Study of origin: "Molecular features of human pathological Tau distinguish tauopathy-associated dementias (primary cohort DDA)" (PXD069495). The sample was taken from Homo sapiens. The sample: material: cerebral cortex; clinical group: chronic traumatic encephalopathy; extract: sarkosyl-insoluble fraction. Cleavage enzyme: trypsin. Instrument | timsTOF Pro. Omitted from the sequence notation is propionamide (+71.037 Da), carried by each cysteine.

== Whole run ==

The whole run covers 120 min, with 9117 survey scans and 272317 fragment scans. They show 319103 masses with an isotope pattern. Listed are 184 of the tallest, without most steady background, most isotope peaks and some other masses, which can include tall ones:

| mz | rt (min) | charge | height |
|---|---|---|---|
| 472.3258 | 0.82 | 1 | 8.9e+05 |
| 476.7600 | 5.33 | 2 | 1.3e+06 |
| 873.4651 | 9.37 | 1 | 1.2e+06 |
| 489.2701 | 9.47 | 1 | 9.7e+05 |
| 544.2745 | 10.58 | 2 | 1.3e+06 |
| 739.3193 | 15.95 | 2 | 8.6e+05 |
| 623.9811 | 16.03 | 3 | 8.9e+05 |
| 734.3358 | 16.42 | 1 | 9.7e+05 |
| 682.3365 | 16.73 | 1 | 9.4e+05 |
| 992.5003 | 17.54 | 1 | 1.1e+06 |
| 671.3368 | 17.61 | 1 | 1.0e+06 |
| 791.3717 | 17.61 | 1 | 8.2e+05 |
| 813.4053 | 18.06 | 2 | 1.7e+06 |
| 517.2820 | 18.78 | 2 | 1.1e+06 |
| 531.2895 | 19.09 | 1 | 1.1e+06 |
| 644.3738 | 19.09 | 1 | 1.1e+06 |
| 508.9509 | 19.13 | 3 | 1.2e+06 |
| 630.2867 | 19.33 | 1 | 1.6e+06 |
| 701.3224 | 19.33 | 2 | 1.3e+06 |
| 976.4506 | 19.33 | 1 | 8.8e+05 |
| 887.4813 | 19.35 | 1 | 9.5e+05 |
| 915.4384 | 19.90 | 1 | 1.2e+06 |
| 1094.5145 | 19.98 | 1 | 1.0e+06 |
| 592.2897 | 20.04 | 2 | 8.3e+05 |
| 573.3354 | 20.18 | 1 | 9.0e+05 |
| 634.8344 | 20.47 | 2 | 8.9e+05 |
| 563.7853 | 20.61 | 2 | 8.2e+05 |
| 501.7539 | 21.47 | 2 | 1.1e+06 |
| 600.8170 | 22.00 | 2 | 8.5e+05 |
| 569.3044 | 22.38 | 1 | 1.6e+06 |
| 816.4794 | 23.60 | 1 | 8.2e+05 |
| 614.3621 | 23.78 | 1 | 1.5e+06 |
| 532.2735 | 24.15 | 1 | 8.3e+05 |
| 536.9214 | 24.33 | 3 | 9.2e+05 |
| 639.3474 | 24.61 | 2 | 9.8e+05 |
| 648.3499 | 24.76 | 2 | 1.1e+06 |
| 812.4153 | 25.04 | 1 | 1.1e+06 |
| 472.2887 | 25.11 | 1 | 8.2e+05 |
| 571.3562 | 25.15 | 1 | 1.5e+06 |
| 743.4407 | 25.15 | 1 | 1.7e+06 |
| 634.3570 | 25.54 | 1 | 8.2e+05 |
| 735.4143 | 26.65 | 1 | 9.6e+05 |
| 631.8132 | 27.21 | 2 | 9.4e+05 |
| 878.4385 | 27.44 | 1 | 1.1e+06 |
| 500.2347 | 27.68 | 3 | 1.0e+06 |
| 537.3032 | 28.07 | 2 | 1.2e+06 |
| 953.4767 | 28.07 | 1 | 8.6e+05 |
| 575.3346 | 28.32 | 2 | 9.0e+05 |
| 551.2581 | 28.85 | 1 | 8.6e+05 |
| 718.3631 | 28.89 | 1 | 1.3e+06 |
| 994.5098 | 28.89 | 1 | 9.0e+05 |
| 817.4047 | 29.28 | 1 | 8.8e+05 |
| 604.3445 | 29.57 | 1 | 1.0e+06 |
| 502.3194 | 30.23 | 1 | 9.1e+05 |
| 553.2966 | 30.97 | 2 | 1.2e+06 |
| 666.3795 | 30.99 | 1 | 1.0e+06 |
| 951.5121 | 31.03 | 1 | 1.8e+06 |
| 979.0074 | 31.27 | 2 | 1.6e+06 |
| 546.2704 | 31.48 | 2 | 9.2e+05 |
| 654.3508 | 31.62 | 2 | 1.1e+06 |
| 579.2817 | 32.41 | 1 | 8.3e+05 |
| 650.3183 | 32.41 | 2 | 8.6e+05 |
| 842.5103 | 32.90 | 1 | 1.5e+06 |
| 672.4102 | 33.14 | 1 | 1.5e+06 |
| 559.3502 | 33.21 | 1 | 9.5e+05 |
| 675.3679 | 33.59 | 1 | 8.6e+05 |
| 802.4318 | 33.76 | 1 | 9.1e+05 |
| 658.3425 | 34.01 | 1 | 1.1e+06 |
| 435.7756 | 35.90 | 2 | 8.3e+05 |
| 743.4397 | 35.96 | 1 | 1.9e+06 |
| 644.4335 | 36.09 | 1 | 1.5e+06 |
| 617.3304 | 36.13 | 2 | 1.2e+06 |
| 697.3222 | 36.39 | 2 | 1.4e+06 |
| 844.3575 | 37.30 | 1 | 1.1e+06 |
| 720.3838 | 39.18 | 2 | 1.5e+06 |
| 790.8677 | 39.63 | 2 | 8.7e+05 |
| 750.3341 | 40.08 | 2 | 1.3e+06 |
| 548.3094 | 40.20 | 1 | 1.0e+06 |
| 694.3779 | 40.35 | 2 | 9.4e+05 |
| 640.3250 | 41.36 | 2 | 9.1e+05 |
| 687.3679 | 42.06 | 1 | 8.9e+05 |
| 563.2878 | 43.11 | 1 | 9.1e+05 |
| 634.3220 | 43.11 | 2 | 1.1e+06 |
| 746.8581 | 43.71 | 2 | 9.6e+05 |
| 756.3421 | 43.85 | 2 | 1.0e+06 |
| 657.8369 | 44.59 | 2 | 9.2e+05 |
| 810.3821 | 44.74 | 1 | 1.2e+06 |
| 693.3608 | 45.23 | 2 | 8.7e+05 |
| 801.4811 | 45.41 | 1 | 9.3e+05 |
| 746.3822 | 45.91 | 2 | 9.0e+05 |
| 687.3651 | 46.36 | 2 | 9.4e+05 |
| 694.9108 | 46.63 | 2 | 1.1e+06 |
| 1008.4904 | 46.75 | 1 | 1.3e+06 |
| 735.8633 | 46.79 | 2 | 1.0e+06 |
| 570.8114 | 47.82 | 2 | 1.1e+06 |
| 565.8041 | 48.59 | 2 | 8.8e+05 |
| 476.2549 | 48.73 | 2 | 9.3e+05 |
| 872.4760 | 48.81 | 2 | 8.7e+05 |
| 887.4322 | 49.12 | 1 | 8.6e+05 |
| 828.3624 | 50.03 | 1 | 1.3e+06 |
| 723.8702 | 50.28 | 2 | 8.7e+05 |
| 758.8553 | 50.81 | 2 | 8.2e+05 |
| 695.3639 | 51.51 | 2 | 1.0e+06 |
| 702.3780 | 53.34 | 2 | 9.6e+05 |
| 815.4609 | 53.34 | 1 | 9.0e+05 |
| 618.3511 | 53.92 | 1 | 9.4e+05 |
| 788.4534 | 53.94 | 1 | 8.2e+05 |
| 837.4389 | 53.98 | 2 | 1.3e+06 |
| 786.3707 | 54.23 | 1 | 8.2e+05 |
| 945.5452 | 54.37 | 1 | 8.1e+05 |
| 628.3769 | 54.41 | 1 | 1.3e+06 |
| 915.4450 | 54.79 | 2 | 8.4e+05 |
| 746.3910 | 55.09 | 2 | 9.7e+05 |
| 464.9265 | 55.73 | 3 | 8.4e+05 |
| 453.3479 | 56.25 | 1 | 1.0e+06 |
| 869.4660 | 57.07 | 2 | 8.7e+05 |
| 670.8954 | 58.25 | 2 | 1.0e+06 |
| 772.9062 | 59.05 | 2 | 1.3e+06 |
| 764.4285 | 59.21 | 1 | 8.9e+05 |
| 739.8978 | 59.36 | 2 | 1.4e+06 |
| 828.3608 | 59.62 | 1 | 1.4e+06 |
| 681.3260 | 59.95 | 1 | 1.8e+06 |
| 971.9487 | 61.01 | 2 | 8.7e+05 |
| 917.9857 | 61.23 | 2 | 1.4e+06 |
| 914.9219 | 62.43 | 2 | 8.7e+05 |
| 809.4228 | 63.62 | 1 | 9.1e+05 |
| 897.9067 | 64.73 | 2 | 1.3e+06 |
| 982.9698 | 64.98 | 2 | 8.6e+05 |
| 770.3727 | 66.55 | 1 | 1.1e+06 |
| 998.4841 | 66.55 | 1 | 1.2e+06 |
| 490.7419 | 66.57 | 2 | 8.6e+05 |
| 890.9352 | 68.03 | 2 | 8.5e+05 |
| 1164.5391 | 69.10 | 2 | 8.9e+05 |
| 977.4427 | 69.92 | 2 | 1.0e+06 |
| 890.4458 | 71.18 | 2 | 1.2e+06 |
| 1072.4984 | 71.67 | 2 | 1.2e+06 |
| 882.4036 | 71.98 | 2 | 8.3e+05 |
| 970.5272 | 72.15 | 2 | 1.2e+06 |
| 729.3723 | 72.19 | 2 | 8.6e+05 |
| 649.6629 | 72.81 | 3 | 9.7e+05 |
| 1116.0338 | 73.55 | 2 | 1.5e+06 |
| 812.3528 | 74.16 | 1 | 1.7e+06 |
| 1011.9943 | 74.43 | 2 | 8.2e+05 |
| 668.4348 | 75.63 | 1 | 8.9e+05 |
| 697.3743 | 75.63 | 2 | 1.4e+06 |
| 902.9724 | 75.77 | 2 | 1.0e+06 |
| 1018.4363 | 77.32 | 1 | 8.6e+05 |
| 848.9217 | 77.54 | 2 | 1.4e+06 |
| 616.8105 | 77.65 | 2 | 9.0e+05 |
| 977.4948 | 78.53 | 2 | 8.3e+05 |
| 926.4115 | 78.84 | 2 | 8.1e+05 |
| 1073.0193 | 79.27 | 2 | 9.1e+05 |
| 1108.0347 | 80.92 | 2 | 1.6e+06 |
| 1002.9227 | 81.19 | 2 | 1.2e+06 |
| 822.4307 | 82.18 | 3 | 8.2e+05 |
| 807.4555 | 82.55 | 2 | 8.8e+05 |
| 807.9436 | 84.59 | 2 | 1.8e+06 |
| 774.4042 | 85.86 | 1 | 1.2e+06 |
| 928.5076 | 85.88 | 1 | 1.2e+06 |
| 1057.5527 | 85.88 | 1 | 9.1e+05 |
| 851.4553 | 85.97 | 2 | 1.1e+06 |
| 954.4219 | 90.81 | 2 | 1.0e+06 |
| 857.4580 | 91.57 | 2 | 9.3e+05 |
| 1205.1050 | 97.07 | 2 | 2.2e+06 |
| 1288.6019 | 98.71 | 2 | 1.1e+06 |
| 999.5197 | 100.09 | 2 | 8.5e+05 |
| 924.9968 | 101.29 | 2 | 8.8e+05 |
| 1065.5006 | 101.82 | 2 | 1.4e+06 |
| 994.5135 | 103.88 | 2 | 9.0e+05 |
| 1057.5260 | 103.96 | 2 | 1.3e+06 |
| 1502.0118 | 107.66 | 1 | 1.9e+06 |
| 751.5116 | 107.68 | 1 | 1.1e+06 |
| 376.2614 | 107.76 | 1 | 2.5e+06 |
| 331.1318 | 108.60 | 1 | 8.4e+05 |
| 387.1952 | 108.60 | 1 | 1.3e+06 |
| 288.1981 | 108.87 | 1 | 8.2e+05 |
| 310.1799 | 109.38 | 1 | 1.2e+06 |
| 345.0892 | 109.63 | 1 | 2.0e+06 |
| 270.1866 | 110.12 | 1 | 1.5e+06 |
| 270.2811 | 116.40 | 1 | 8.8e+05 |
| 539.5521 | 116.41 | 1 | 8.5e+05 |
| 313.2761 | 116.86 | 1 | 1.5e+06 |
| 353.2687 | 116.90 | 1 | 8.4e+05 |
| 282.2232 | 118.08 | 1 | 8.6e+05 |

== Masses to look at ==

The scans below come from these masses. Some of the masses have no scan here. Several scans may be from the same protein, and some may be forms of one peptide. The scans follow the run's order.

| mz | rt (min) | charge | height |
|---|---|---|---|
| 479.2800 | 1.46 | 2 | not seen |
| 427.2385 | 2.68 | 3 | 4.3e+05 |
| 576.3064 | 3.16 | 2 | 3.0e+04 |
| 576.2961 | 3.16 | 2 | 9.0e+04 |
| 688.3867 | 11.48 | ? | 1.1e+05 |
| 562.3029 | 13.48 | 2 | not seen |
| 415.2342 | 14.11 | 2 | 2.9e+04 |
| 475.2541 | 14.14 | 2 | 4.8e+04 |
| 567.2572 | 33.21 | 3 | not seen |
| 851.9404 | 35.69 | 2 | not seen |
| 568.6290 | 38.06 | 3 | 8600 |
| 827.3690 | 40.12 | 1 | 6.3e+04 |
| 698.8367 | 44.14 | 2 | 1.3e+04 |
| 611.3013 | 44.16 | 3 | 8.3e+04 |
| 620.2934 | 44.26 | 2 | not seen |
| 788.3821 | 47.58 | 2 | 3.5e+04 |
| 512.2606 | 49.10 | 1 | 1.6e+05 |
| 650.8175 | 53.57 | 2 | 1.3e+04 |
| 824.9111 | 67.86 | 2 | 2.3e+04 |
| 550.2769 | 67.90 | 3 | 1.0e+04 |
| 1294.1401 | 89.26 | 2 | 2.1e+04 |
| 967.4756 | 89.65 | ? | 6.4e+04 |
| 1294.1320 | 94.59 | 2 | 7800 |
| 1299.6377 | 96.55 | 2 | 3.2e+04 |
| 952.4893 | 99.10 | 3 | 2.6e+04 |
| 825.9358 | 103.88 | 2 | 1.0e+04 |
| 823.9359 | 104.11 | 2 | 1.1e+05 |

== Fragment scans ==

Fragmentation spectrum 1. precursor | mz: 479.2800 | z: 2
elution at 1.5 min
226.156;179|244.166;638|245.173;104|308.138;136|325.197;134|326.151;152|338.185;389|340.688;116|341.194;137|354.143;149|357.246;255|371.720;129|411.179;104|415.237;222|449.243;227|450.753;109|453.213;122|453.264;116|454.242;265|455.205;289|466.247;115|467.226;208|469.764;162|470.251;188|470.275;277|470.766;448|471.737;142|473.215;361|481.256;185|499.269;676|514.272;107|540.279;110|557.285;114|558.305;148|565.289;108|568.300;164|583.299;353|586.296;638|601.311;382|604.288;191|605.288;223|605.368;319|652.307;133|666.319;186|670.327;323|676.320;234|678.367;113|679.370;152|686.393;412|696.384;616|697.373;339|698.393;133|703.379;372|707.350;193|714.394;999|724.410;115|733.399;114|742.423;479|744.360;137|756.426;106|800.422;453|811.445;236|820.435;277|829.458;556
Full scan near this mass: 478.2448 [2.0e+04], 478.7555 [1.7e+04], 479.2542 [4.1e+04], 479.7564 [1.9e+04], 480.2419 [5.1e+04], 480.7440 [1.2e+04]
Interpreted peaks:
y2+ +PK	244.166
y3+ +L	357.246
y5+ +TF	605.368
y6+ +H	742.423
y6++	371.720
y7+ +S	829.458
y7++	415.237
b4+	454.242
b5+ +F	601.311
b6+ +L	714.394
b7+ +P	811.445
y2-H2O+	226.156
y6-H2O+	724.410
b5-H2O+	583.299
b6-H2O+	696.384
b6-NH3+	697.373
a3+	325.197
precursor-H2O++	470.275
precursor-NH3++	470.766
int SHTF	473.215
int HTFL	499.269
Leading candidate: KSHTFLPK - confident

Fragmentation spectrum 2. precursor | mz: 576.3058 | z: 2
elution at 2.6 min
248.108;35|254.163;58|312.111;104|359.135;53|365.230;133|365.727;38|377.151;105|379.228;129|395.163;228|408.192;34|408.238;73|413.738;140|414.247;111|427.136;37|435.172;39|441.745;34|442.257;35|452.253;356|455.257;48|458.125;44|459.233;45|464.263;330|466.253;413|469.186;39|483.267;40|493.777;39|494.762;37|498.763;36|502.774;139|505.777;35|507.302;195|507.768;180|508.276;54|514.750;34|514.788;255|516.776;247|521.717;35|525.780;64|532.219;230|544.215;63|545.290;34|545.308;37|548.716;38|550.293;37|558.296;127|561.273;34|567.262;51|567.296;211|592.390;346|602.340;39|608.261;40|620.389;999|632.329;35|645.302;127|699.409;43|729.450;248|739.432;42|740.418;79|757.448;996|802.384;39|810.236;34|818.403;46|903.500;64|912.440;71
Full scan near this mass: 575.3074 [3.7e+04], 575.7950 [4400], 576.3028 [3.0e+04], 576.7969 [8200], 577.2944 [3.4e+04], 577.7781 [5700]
Interpreted peaks:
y3+ +CTT	395.163
y4+ +H	532.219
y5+ +L	645.302
b2+ +RP	254.163
b4+ +PG	408.238
b5+ +V	507.302
b6+ +L	620.389
b7+ +H	757.448
b7++	379.228
b8++ +C	466.253
b9++ +T	516.776
y3-H2O+	377.151
b7-H2O+	739.432
b7-NH3+	740.418
b9-H2O++	507.768
a6+	592.390
a7+	729.450
precursor-H2O++	567.296
int HC	312.111
Leading candidate: RPPGVLHCTT - confident

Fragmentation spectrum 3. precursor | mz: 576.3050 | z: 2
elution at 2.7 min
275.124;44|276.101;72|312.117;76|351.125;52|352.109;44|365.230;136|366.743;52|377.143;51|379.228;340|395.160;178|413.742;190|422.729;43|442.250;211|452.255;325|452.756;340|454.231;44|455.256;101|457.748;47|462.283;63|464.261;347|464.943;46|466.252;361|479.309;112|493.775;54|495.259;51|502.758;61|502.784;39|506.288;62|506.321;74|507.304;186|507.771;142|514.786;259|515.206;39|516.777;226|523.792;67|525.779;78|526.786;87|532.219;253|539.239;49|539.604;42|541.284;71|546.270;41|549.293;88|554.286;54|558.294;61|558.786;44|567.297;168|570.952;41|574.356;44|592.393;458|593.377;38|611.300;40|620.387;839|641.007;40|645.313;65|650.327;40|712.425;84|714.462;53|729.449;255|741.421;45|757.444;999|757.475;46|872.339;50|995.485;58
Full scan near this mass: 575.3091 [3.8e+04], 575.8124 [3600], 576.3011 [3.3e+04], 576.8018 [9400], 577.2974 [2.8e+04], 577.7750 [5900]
Same precursor as scan 2 and at about the same time. Shared peaks include scan 2's b6+, b7+, b7++, b8++, b9++, y3+, y4+ and y5+.
Interpreted peaks:
y3+ +CTT	395.160
y4+ +H	532.219
y5+ +L	645.313
y9+	995.485
b5+	507.304
b6+ +L	620.387
b7+ +H	757.444
b7++	379.228
b8++ +C	466.252
b9++ +T	516.777
y3-H2O+	377.143
b9-H2O++	507.771
a5+	479.309
a6+	592.393
a7+	729.449
precursor-H2O++	567.297
int CT	276.101
Leading candidate: RPPGVLHCTT - confident

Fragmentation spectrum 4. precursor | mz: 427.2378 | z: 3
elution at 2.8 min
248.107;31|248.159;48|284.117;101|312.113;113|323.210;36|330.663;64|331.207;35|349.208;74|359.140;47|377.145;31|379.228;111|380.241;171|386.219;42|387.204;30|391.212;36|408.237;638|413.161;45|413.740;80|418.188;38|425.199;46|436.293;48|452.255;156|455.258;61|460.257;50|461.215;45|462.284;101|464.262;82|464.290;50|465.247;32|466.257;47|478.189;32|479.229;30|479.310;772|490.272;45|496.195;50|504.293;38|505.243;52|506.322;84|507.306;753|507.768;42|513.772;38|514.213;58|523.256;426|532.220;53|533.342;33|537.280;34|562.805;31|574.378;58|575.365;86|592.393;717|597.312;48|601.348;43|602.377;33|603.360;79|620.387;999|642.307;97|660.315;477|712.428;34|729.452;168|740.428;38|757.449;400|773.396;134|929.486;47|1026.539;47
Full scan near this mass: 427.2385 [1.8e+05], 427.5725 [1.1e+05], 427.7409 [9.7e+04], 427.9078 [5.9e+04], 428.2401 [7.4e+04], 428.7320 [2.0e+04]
Relative to scan 2, this peptide measures about 128.09 Da heavier. The peaks in common include scan 2's b4+, b5+, b6+, b7+, b7++ and b8++. Shifted by that mass: that scan's y3+ to 523.256 (y4+ here), y4+ to 660.315 (y5+ here), y5+ to 773.396 (y6+ here).
Interpreted peaks:
y2+ +TK	248.159
y3+ +T	349.208
y4+ +C	523.256
y5+ +H	660.315
y5++	330.663
y6+ +L	773.396
y6++	387.204
y8+ +GV	929.486
y8++	465.247
y9+ +P	1026.539
y9++	513.772
b4+	408.237
b5+ +V	507.306
b6+ +L	620.387
b7+ +H	757.449
b7++	379.228
b8++ +C	466.257
y4-H2O+	505.243
y5-H2O+	642.307
b4-NH3+	391.212
b5-NH3+	490.272
b6-H2O+	602.377
b6-NH3+	603.360
b7-NH3+	740.428
b9-H2O++	507.768
a4+	380.241
a5+	479.310
a6+	592.393
a7+	729.452
int HC-CO	284.117
int HC	312.113
int HCT	413.161
int LHC	425.199
int PPGVL	464.290
int PGVLH	504.293
int HCTT	514.213
int PPGVLH	601.348
Leading candidate: RPPGVLHCTTK - confident

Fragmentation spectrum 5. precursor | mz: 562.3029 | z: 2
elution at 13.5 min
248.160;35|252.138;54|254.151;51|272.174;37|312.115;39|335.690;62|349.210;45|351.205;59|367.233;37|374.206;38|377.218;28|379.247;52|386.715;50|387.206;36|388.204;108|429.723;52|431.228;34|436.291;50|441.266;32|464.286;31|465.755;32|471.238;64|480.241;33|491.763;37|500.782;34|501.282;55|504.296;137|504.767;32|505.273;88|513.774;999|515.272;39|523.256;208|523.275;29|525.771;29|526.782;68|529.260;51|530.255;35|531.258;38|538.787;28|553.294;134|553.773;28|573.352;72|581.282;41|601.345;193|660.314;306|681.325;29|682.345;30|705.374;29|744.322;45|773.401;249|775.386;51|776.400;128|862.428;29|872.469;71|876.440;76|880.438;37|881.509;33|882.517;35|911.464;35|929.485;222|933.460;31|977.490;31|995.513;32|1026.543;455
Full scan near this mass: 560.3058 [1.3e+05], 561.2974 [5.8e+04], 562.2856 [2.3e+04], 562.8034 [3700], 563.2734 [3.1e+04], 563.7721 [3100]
Against scan 4, the neutral mass is about 156.10 Da lighter. Recurring here: scan 4's y3+, y4+, y5+, y6+, y6++, y8+, y9+ and y9++. Moved by the same mass, divided by the ion's charge: that scan's b4+ to 252.138 (b3+ here), b5+ to 351.205 (b4+ here), b6+ to 464.286 (b5+ here), b7+ to 601.345 (b6+ here), b8++ to 388.204 (b7++ here).
Interpreted peaks:
y2+ +TK	248.160
y3+ +T	349.210
y4+ +C	523.256
y5+ +H	660.314
y6+ +L	773.401
y6++	387.206
y7+ +V	872.469
y8+ +G	929.485
y9+ +P	1026.543
y9++	513.774
b3+ +PPG	252.138
b4+ +V	351.205
b5+ +L	464.286
b6+ +H	601.345
b7+ +C	775.386
b7++	388.204
b8+ +T	876.440
b9+ +T	977.490
y8-H2O+	911.464
y9-H2O++	504.767
b8-H2O++	429.723
b9-H2O++	480.241
a5+	436.291
a6+	573.352
precursor-H2O++	553.294
int PGV	254.151
int HC	312.115
int PGVL	367.233
int PGVLH	504.296
Leading candidate: PPGVLHCTTK - confident

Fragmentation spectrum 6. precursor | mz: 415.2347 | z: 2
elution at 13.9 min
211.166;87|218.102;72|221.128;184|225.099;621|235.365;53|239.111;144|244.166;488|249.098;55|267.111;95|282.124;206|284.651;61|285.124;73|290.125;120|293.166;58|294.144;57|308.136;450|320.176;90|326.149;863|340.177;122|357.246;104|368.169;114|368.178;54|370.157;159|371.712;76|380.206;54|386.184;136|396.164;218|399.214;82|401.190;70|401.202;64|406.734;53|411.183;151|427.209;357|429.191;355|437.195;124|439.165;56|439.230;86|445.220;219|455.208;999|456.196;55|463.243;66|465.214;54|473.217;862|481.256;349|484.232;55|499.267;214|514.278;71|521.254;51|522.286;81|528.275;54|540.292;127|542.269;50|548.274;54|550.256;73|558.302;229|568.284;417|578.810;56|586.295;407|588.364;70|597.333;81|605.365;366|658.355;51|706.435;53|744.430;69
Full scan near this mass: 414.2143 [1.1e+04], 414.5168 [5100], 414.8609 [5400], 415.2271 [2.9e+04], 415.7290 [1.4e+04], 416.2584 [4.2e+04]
Relative to scan 1, this peptide measures about 128.09 Da lighter. Recurring here: scan 1's y2+, y3+, y5+ and y6++. Shifted by that mass: that scan's b4+ to 326.149 (b3+ here), b5+ to 473.217 (b4+ here), b6+ to 586.295 (b5+ here).
Interpreted peaks:
y2+ +PK	244.166
y3+ +L	357.246
y5+ +TF	605.365
y6++ +H	371.712
b2+ +SH	225.099
b3+ +T	326.149
b4+ +F	473.217
b5+ +L	586.295
b3-H2O+	308.136
b4-H2O+	455.208
b5-H2O+	568.284
b5-H2O++	284.651
a4+	445.220
a5+	558.302
int HTF-H2O	368.169
int HTF	386.184
int HTFL	499.267
Leading candidate: SHTFLPK - fairly confident

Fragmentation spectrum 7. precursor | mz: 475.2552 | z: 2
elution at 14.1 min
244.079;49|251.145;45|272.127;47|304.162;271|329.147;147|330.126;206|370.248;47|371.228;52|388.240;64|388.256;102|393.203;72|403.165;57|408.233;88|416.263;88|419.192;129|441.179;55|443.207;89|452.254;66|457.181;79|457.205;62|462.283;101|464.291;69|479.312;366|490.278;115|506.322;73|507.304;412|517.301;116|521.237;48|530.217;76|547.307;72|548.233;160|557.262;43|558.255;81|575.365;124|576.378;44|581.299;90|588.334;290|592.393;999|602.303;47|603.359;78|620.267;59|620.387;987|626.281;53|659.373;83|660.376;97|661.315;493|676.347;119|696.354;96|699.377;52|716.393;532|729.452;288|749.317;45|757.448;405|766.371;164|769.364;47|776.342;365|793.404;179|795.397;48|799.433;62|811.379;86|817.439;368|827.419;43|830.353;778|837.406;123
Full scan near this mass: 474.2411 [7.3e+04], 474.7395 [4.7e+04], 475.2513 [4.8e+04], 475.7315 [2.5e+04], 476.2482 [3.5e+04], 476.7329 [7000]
Relative to scan 3, the neutral mass is about 202.10 Da lighter. The peaks in common include that scan's b5+, b6+ and b7+. Shifted by that mass: scan 3's y4+ to 330.126 (y2+ here), y5+ to 443.207 (y3+ here), y9+ to 793.404 (y7+ here).
Interpreted peaks:
y2+ +HC	330.126
y3+ +L	443.207
y6+ +PGV	696.354
y7+ +P	793.404
b4+	408.233
b5+ +V	507.304
b6+ +L	620.387
b7+ +H	757.448
b5-NH3+	490.278
b6-NH3+	603.359
a5+	479.312
a6+	592.393
a7+	729.452
Leading candidate: RPPGVLHC - confident

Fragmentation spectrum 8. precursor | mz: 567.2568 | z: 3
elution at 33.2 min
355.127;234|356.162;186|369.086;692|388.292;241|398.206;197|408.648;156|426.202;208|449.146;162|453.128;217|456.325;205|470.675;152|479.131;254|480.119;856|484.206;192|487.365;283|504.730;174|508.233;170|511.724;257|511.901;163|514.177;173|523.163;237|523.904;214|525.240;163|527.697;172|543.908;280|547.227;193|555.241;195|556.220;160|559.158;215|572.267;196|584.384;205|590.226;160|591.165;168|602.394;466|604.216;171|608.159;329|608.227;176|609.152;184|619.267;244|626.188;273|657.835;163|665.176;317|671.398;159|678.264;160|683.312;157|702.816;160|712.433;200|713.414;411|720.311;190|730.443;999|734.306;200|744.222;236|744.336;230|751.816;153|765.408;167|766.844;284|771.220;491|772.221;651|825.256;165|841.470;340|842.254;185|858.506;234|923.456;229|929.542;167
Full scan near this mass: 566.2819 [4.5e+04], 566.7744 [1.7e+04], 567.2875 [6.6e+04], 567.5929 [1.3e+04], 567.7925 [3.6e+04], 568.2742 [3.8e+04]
Interpreted peaks:
y3+ +LKK	388.292
y4+ +V	487.365
y5+ +D	602.394
y6+ +Q	730.443
y7+ +Q	858.506
y8+ +A	929.542
b5+	426.202
b6+ +E(fe)	608.159
b7+ +Y	771.220
b8+ +A	842.254
y5-H2O+	584.384
y6-H2O+	712.433
y6-NH3+	713.414
y7-NH3+	841.470
a5+	398.206
Leading candidate: APGAEEYAQQDVLKK plus an iron(III) ion in place of three protons (+52.911 Da), site not determined - fairly confident

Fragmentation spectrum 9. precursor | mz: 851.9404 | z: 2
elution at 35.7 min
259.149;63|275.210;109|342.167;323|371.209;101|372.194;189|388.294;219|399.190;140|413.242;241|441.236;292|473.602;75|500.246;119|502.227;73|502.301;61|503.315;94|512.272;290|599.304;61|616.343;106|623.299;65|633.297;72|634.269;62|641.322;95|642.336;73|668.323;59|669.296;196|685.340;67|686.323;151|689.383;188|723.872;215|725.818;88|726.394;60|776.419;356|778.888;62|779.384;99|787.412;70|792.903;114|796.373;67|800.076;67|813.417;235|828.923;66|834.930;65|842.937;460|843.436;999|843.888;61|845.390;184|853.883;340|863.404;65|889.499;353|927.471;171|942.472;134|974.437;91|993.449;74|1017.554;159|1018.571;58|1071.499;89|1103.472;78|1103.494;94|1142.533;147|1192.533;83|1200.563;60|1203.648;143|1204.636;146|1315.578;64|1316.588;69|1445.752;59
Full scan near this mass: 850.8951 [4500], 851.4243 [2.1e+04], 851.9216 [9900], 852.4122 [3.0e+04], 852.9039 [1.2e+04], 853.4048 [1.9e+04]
Interpreted peaks:
y2+ +KK	275.210
y3+ +L	388.294
y4+ +D	503.315
y6+ +AD	689.383
y7+ +S	776.419
y8+ +L	889.499
y9+ +Q	1017.554
y10+ +W	1203.648
y12+ +NQ	1445.752
y13++ +K	787.412
b3+ +EKN	372.194
b4+ +Q	500.246
b5+ +W	686.323
b7+ +QL	927.471
b10+ +SAD	1200.563
b11+ +D	1315.578
b13++ +LK	778.888
b5-H2O+	668.323
b5-NH3+	669.296
b6-H2O+	796.373
precursor-H2O++	842.937
precursor-NH3++	843.436
b13++ isotope	779.384
b11+ isotope	1316.588
Leading candidate: EKNQWQLSADDLKK - confident

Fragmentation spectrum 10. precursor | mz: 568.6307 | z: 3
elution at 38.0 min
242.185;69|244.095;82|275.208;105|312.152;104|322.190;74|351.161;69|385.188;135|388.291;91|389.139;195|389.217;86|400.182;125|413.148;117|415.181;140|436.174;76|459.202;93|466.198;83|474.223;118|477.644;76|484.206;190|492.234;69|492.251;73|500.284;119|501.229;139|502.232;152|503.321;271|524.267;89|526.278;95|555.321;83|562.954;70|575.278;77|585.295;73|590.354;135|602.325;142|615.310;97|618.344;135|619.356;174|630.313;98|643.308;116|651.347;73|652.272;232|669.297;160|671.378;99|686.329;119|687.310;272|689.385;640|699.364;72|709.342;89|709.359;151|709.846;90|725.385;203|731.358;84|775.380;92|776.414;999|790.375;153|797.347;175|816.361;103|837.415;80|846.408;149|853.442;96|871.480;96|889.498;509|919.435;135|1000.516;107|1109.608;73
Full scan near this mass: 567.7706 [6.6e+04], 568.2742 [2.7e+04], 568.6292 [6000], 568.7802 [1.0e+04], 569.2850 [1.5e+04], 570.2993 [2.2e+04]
Against scan 9, this peptide measures about 1.00 Da heavier. Recurring here: that scan's y2+, y3+, y4+, y6+, y7+ and y8+. Moved by the same mass: scan 9's b5+ to 687.310.
Interpreted peaks:
y2+ +KK	275.208
y3+ +L	388.291
y4+ +D	503.321
y5+ +D	618.344
y6+ +A	689.385
y7+ +S	776.414
y8+ +L	889.498
y10++ +WQ	602.325
b4+	501.229
b5+ +W	687.310
y6-H2O+	671.378
y8-H2O+	871.480
y9-NH3+	1000.516
y9-H2O++	500.284
b4-NH3+	484.206
b5-H2O+	669.297
b6-H2O+	797.347
precursor-NH3+++	562.954
int LK	242.185
int N(deam)Q	244.095
int ADDL	415.181
Leading candidate: EKN(deam)QWQLSADDLKK - tentative; else EKNQ(deam)WQLSADDLKK - doubtful

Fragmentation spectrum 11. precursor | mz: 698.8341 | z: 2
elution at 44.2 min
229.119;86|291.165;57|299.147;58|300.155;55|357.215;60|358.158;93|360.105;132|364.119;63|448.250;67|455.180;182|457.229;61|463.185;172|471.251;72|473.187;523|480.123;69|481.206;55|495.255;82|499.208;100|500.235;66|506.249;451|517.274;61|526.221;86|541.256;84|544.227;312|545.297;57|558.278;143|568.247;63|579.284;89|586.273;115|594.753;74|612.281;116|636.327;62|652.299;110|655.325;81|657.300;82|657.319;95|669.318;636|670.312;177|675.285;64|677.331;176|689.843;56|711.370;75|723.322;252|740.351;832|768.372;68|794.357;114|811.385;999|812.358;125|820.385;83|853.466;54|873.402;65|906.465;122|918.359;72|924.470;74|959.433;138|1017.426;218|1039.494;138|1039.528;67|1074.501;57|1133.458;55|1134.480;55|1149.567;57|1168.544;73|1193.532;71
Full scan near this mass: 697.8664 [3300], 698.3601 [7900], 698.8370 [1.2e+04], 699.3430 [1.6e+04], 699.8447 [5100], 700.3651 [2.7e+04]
Interpreted peaks:
y3+ +CR(cit)R	506.249
y4+ +Y	669.318
y5+ +A	740.351
y6+ +A	811.385
y7+ +L	924.470
y8+ +D	1039.494
y9+ +E	1168.544
b2+ +LD	229.119
b3+ +E	358.158
b4+ +D	473.187
b5+ +L	586.273
b6+ +A	657.300
y4-NH3+	652.299
y5-NH3+	723.322
y6-NH3+	794.357
b4-H2O+	455.180
b8-H2O+	873.402
a5+	558.278
int DLA	300.155
int DED	360.105
Leading candidate: LDEDLAAYCR(cit)R - leaning; else LDEDLAAYCRR(cit) - doubtful

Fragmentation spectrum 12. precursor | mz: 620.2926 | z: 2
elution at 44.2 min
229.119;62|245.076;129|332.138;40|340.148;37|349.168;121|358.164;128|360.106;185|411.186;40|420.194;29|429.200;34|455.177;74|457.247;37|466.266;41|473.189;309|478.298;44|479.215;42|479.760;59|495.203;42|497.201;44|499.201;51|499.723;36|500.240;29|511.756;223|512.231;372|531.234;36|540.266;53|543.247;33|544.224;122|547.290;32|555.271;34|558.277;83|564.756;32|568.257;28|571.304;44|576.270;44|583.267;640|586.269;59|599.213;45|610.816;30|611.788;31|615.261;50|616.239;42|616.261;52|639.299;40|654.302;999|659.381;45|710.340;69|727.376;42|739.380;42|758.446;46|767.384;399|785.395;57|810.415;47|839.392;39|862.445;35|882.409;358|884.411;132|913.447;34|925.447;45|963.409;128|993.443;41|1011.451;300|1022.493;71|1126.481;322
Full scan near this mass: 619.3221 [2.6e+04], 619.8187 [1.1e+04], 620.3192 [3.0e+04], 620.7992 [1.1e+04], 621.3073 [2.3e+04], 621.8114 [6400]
Interpreted peaks:
y2+ +CR	349.168
y3+ +Y	512.231
y4+ +A	583.267
y5+ +A	654.302
y6+ +L	767.384
y7+ +D	882.409
y8+ +E	1011.451
y9+ +D	1126.481
b2+ +LD	229.119
b3+ +E	358.164
b4+ +D	473.189
b5+ +L	586.269
y2-NH3+	332.138
y3-NH3+	495.203
y8-H2O+	993.443
b3-H2O+	340.148
b4-H2O+	455.177
b5-H2O+	568.257
b6-H2O+	639.299
b7-H2O+	710.340
a5+	558.277
int DE	245.076
int DED	360.106
int EDLA	429.200
Leading candidate: LDEDLAAYCR - confident

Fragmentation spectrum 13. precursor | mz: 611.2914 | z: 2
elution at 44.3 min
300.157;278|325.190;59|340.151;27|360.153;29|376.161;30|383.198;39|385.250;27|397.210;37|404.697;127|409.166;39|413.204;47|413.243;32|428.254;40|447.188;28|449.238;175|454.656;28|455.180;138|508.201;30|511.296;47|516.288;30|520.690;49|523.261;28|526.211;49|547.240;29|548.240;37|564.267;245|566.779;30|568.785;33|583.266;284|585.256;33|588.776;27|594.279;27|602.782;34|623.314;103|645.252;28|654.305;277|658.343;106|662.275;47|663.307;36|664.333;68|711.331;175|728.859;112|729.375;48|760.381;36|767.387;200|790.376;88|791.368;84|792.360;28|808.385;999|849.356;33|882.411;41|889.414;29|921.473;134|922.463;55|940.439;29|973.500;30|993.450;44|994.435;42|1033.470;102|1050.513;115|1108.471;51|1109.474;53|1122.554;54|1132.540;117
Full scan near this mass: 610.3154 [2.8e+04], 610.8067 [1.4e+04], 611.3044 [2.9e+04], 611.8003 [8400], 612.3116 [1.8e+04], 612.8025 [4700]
Interpreted peaks:
y4+	583.266
y5+ +A	654.305
y6+ +L	767.387
y7+ +D	882.411
y9+ +D(-h2o)E	1108.471
b3+ +LD(-h2o)E	340.151
b4+ +D	455.180
y8-H2O+	993.450
y8-NH3+	994.435
y9+ isotope	1109.474
Leading candidate: LD(-h2o)EDLAAYCR - tentative; else LDE(-h2o)DLAAYCR - tentative

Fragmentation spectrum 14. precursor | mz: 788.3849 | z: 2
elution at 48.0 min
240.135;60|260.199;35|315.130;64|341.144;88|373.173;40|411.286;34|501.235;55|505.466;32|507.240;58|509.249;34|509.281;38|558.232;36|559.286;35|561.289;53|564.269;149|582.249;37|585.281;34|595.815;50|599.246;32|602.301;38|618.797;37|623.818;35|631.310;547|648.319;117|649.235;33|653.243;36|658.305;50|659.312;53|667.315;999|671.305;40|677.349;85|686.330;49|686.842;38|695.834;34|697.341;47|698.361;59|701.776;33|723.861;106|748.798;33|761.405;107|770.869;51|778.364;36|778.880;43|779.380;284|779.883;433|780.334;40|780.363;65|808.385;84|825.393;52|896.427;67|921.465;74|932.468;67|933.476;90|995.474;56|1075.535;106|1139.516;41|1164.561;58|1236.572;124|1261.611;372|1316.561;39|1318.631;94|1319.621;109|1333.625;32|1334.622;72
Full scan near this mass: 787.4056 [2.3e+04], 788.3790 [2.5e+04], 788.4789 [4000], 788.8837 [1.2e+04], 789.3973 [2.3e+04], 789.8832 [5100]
Interpreted peaks:
y2+ +LK	260.199
y5+ +ADD	561.289
y6+ +S	648.319
y7+ +L	761.405
y9+ +WQ	1075.535
y10++ +Q	602.301
y11+ +N(deam)	1318.631
y12++ +K	723.861
b3+ +EKN(deam)	373.173
b4+ +Q	501.235
b11+	1316.561
b2-H2O+	240.135
precursor-H2O++	779.380
precursor-NH3++	779.883
int N(deam)QWQ	558.232
Leading candidate: EKN(deam)QWQLSADDLK - confident

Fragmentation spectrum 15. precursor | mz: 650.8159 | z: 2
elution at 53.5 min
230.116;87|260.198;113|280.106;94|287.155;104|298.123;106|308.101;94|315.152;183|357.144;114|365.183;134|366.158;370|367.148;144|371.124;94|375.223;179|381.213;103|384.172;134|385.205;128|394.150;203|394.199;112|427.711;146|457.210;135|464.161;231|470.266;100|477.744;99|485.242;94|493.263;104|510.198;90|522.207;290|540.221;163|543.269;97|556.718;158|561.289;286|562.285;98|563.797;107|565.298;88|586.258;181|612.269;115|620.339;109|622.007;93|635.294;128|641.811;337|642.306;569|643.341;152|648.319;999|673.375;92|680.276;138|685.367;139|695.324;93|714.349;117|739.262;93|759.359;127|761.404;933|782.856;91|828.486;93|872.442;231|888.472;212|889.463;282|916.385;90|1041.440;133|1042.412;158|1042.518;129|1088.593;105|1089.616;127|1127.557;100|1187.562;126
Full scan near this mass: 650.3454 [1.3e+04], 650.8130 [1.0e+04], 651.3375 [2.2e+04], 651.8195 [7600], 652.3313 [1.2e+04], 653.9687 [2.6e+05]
Interpreted peaks:
y2+ +LK	260.198
y3+ +D	375.223
y5+ +AD	561.289
y6+ +S	648.319
y7+ +L	761.404
y8+ +Q	889.463
b4+	540.221
b9+	1041.440
y8-NH3+	872.442
b3-H2O+	394.150
b4-H2O+	522.207
b5-H2O+	635.294
a3+	384.172
precursor-H2O++	641.811
precursor-NH3++	642.306
Leading candidate: N(-nh3)QWQLSADDLK - tentative; else NQ(-nh3)WQLSADDLK - doubtful

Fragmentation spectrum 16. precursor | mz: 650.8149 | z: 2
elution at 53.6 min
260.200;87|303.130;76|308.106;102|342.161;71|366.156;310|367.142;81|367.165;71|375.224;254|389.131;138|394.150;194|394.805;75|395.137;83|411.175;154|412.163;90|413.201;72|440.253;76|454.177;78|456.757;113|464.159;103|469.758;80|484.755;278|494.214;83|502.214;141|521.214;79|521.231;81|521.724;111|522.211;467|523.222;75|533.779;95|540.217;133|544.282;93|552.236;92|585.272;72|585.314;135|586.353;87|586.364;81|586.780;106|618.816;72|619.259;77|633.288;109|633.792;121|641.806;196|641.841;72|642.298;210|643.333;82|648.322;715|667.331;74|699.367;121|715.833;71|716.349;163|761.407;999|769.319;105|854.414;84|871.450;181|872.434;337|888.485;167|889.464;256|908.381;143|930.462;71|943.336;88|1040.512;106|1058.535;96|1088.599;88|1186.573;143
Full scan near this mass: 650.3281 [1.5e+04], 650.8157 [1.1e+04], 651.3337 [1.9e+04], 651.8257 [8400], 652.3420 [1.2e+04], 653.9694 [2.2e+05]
Compared with scan 14, this peptide measures about 275.14 Da lighter. Recurring here: scan 14's y2+, y6+ and y7+.
Interpreted peaks:
y2+ +LK	260.200
y3+ +D	375.224
y6+ +SAD	648.322
y7+ +L	761.407
y8+ +Q	889.464
b3+ +N(-nh3)QW	412.163
b4+ +Q	540.217
y8-H2O+	871.450
y8-NH3+	872.434
y10-NH3+	1186.573
b3-H2O+	394.150
b3-NH3+	395.137
b4-H2O+	522.211
b8-H2O+	908.381
precursor-H2O++	641.806
precursor-NH3++	642.298
int SADD	389.131
Leading candidate: N(-nh3)QWQLSADDLK - tentative; else NQ(-nh3)WQLSADDLK - doubtful

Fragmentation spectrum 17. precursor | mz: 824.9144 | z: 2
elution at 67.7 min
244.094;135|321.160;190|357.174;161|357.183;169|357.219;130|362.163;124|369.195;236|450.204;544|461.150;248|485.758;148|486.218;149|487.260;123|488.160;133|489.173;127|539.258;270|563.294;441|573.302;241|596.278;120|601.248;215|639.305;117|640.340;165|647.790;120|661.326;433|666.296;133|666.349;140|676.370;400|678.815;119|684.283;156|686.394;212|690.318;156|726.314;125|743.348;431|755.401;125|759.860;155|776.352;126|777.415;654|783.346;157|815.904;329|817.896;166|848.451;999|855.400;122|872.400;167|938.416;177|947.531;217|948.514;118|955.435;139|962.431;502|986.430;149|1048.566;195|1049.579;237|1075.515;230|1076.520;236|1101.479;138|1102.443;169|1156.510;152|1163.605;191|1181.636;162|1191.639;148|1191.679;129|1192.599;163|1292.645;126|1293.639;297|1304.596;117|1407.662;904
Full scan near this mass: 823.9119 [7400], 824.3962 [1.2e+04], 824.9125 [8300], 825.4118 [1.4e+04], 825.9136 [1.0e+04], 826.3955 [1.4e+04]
Interpreted peaks:
y2+ +CK	321.160
y3+ +E	450.204
y4+ +L	563.294
y5+ +L	676.370
y6+ +T	777.415
y7+ +A	848.451
y8+ +V	947.531
y9+ +T	1048.566
y10+ +D	1163.605
y11+ +E	1292.645
y12+ +D	1407.662
b3+ +LQD	357.174
b4+ +E	486.218
b5+ +D	601.248
b8+ +TVA	872.400
y10-H2O++	573.302
y13-NH3++	759.860
b6-H2O+	684.283
b7-H2O+	783.346
b9-H2O+	955.435
precursor-H2O++	815.904
int QD	244.094
int DEDT	461.150
int QDED	488.160
Leading candidate: LQDEDTVATLLECK - confident

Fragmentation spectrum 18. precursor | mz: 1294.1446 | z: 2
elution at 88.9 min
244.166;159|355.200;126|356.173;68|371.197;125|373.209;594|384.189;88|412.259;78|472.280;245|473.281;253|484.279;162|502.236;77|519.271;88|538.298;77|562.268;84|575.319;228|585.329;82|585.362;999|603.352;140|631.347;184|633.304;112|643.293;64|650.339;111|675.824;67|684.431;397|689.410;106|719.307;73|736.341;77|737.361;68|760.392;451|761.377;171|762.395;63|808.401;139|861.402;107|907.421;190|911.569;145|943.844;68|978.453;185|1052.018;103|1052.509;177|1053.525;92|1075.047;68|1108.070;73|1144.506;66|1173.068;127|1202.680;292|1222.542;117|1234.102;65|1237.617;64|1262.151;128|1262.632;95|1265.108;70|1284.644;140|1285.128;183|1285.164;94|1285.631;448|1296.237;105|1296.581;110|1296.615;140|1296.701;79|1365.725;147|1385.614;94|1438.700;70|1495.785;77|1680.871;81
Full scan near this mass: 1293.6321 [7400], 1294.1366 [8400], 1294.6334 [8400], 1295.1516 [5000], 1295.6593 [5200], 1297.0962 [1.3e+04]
Interpreted peaks:
y2+ +PK	244.166
y3+ +E	373.209
y4+ +V	472.280
y5+ +L	585.362
y6+ +V	684.431
y8+ +QV	911.569
y10+ +QY	1202.680
y11+ +Y	1365.725
y14+ +ADQ(deam)	1680.871
y17++ +FEM(ox)	1052.509
y19++ +QL	1173.068
y20++ +E	1237.617
b3+ +LEQ	371.197
b4+ +L	484.279
b5+ +F	631.347
b6+ +E	760.392
b7+ +M(ox)	907.421
b8+ +A	978.453
b10+ +DQ(deam)	1222.542
b11+ +Y	1385.614
y3-H2O+	355.200
a5+	603.352
precursor-CH4SO++	1262.151
precursor-H2O++	1285.128
precursor-NH3++	1285.631
Leading candidate: LEQLFEM(ox)ADQ(deam)YQYQVVLVEPK - fairly confident; else LEQLFEM(ox)ADQYQYQVVLVEPK picked at isotope +1 - doubtful

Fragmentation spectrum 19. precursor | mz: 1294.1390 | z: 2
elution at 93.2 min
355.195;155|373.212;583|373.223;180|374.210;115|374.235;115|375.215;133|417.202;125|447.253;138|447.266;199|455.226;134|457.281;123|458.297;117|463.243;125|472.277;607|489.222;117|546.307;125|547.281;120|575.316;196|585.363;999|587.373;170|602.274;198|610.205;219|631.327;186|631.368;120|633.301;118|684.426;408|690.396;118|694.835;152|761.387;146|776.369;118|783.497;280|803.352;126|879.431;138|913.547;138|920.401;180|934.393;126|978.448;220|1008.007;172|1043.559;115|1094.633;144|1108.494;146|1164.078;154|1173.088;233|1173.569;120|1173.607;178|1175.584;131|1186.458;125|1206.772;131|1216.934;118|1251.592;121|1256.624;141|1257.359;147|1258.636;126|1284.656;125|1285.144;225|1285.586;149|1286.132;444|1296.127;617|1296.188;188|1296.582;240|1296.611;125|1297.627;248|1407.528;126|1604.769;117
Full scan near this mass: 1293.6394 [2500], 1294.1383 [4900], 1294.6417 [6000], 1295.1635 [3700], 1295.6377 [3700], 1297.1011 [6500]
Interpreted peaks:
y3+ +EPK	373.212
y4+ +V	472.277
y5+ +L	585.363
y6+ +V	684.426
y7+ +V	783.497
y19++	1173.088
b8+	978.448
y3-H2O+	355.195
y19-H2O++	1164.078
precursor-H2O++	1285.144
Leading candidate: LEQLFEM(ox)ADQYQ(deam)YQVVLVEPK - doubtful; else LEQLFEM(ox)ADQYQYQ(deam)VVLVEPK - doubtful; else LEQLFEM(ox)ADQ(deam)YQYQVVLVEPK - doubtful; else LEQ(deam)LFEM(ox)ADQYQYQVVLVEPK - doubtful

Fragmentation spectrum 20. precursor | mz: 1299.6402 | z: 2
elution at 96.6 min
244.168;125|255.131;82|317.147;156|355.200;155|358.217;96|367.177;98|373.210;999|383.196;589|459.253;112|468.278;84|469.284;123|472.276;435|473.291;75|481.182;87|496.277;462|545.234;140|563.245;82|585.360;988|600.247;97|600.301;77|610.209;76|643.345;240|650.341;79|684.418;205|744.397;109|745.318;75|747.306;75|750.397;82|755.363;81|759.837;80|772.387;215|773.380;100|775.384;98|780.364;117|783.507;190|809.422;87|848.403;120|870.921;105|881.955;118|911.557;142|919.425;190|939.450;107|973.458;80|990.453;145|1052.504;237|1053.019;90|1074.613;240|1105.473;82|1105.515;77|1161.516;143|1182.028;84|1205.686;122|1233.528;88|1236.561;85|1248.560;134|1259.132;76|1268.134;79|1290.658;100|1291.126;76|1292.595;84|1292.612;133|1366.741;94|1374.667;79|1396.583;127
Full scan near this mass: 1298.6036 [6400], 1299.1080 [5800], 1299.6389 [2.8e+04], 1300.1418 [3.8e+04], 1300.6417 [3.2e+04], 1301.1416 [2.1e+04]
Against scan 18, the neutral mass is about 10.99 Da heavier. Shared peaks include scan 18's y2+, y3+, y4+, y5+, y6+ and y8+. Moved by the same mass: that scan's b10+ to 1233.528, b11+ to 1396.583.
Interpreted peaks:
y2+ +PK	244.168
y3+ +E	373.210
y4+ +V	472.276
y5+ +L	585.360
y6+ +V	684.418
y7+ +V	783.507
y8+ +Q	911.557
y9+ +Y	1074.613
b7+	919.425
b8+ +A	990.453
b9+ +D	1105.473
b10+ +Q	1233.528
b11+ +Y	1396.583
y3-H2O+	355.200
precursor-H2O++	1290.658
precursor-NH3++	1291.126
Leading candidate: (fo)-LEQLFEMADQYQYQVVLVEPK - leaning

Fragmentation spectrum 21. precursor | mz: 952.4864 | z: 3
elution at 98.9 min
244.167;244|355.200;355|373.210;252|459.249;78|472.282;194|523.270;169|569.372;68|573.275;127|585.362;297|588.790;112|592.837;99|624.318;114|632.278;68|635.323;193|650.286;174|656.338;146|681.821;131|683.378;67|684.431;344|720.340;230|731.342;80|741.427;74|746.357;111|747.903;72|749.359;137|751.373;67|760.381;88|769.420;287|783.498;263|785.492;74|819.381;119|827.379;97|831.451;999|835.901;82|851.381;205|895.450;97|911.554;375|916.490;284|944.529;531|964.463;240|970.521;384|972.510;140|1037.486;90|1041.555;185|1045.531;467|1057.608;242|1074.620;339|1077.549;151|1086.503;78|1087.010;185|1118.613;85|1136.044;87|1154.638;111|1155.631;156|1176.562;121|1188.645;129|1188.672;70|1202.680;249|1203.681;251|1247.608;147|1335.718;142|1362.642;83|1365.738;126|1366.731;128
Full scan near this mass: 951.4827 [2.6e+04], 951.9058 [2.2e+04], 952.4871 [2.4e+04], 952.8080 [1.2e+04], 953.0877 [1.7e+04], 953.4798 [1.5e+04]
Compared with scan 18, the neutral mass is about 268.16 Da heavier. Recurring here: scan 18's y2+, y3+, y4+, y5+, y6+, y8+, y10+ and y11+.
Interpreted peaks:
y2+ +PK	244.167
y3+ +E	373.210
y4+ +V	472.282
y5+ +L	585.362
y6+ +V	684.431
y7+ +V	783.498
y8+ +Q	911.554
y9+ +Y	1074.620
y10+ +Q	1202.680
y11+ +Y	1365.738
y11++	683.378
b5+	656.338
b6+ +L	769.420
b7+ +F	916.490
b8+ +E	1045.531
b8++	523.270
b9+ +M	1176.562
b9++	588.790
b10+ +A	1247.608
b10++	624.318
b11+ +D	1362.642
b11++	681.821
b13++ +QY	827.379
b17++	1086.503
b18++ +V	1136.044
y3-H2O+	355.200
y9-NH3+	1057.608
y10-H2O++	592.837
a6+	741.427
b17++ isotope	1087.010
y10+ isotope	1203.681
y11+ isotope	1366.731
Leading candidate: ERLEQLFEMADQYQYQVVLVEPK - confident
Probably mixed in: EMIFEVLAPLAENDAIK (2+), giving b5+ 650.286, b6+ 749.359, y7+ 760.381, y9+ 970.521, y10+ 1041.555, y11+ 1154.638

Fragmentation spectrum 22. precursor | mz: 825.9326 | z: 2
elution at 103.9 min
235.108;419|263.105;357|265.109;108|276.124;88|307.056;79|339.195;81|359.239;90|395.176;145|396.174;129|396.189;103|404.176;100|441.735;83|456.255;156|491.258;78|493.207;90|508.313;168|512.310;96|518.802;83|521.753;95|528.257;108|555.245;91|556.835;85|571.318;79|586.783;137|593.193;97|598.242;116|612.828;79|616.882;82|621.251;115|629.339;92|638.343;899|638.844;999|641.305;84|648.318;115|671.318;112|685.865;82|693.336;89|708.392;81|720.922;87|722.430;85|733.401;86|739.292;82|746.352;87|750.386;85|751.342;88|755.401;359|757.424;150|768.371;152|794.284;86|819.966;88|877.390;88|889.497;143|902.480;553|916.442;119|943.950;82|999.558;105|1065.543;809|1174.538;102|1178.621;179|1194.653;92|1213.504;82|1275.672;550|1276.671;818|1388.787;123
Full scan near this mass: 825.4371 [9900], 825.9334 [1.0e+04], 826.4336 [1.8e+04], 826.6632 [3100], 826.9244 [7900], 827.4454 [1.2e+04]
Interpreted peaks:
y4+	508.313
y6+ +GW(kyn)	755.401
y7+ +F	902.480
y8+ +Y	1065.543
y9+ +L	1178.621
y10+ +P	1275.672
y10++	638.343
y11+ +L	1388.787
b2+ +DF	263.105
y10-H2O++	629.339
a2+	235.108
int PLYFGW(kyn)	768.371
y10++ isotope	638.844
y10+ isotope	1276.671
Leading candidate: DFLPLYFGW(kyn)FLTK - fairly confident

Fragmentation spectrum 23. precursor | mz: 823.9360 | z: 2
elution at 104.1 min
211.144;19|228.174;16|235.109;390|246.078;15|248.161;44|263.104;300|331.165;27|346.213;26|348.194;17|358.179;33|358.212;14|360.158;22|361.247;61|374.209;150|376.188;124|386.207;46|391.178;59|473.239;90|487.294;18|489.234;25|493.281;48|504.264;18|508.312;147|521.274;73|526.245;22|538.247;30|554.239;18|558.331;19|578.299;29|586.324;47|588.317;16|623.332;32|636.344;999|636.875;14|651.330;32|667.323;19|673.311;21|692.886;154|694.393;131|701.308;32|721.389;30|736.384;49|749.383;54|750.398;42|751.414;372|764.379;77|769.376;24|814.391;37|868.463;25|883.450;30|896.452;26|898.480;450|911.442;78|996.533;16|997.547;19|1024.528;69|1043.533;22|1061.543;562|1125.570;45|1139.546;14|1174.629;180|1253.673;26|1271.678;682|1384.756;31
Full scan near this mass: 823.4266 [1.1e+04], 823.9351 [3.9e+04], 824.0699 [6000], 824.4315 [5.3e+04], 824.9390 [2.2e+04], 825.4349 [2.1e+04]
Relative to scan 22, the neutral mass is about 3.99 Da lighter. The peaks in common include that scan's b2+ and y4+. Moved by the same mass: that scan's y6+ to 751.414, y7+ to 898.480, y8+ to 1061.543, y9+ to 1174.629, y10+ to 1271.678.
Interpreted peaks:
y2+ +TK	248.161
y3+ +L	361.247
y4+ +F	508.312
y5+ +W	694.393
y6+ +G	751.414
y7+ +F	898.480
y8+ +Y	1061.543
y9+ +L	1174.629
y10+ +P	1271.678
y10++	636.344
y11+ +L	1384.756
y11++	692.886
b2+ +DF	263.104
b3+ +L	376.188
b4+ +P	473.239
b5+ +L	586.324
b6+ +Y	749.383
b7+ +F	896.452
b9+ +GW	1139.546
y8-H2O+	1043.533
y10-H2O+	1253.673
b3-H2O+	358.179
a2+	235.109
a3+	348.194
a5+	558.331
a6+	721.389
a7+	868.463
int LP	211.144
int FLP	358.212
int PLY	374.209
int FGW	391.178
int LPLY	487.294
int GWFL	504.264
int PLYF	521.274
int FGWF	538.247
int YFGW	554.239
int PLYFG	578.299
int PLYFGW	764.379
Leading candidate: DFLPLYFGWFLTK - confident

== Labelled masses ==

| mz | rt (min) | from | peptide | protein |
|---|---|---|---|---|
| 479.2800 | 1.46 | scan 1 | KSHTFLPK | CNP |
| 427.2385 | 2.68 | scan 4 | RPPGVLHCTTK | CNP |
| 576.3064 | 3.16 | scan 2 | RPPGVLHCTT | CNP |
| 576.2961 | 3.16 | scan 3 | RPPGVLHCTT | CNP |
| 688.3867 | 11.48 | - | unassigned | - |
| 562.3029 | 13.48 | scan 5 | PPGVLHCTTK | CNP |
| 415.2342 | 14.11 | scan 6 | SHTFLPK | CNP |
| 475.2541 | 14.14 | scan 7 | RPPGVLHC | CNP |
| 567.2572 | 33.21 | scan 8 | APGAEEYAQQDVLKK plus an iron(III) ion in place of three protons (+52.911 Da), site not determined | CNP |
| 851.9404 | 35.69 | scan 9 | EKNQWQLSADDLKK | CNP |
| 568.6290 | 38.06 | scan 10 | EKN(deam)QWQLSADDLKK (site uncertain) | CNP |
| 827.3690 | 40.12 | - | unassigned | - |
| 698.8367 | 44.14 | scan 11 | LDEDLAAYCR(cit)R (site uncertain) | CNP |
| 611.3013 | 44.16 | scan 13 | LD(-h2o)EDLAAYCR (site uncertain) | CNP |
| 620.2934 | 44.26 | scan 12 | LDEDLAAYCR | CNP |
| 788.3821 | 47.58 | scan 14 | EKN(deam)QWQLSADDLK | CNP |
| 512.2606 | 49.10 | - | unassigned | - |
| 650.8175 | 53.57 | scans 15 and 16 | N(-nh3)QWQLSADDLK (uncertain) | CNP, if the peptide is right |
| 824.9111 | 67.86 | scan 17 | LQDEDTVATLLECK | CNP |
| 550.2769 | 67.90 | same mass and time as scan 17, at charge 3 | LQDEDTVATLLECK | CNP |
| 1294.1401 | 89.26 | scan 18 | LEQLFEM(ox)ADQ(deam)YQYQVVLVEPK | CNP |
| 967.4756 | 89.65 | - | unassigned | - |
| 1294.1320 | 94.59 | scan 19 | LEQLFEM(ox)ADQYQ(deam)YQVVLVEPK (only a guess) | CNP, if the peptide is right |
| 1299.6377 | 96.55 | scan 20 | (fo)-LEQLFEMADQYQYQVVLVEPK (uncertain) | CNP, if the peptide is right |
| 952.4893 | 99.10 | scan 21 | ERLEQLFEMADQYQYQVVLVEPK | CNP |
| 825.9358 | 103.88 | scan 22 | DFLPLYFGW(kyn)FLTK | CNP |
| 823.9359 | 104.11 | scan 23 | DFLPLYFGWFLTK | CNP |

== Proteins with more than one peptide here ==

- Scans 1, 2, 3, 4, 5, 6, 7, 8, 9, 10, 11, 12, 13, 14, 17, 18, 21, 22 and 23: 15 peptides of 2',3'-cyclic-nucleotide 3'-phosphodiesterase (CNP, P09543). These scans cover residues 8-15, 37-50, 103-113, 129-151, 163-176, 184-196, 245-255 and 262-276 of its 421 residues. Scans 15, 16, 19 and 20 may belong here too.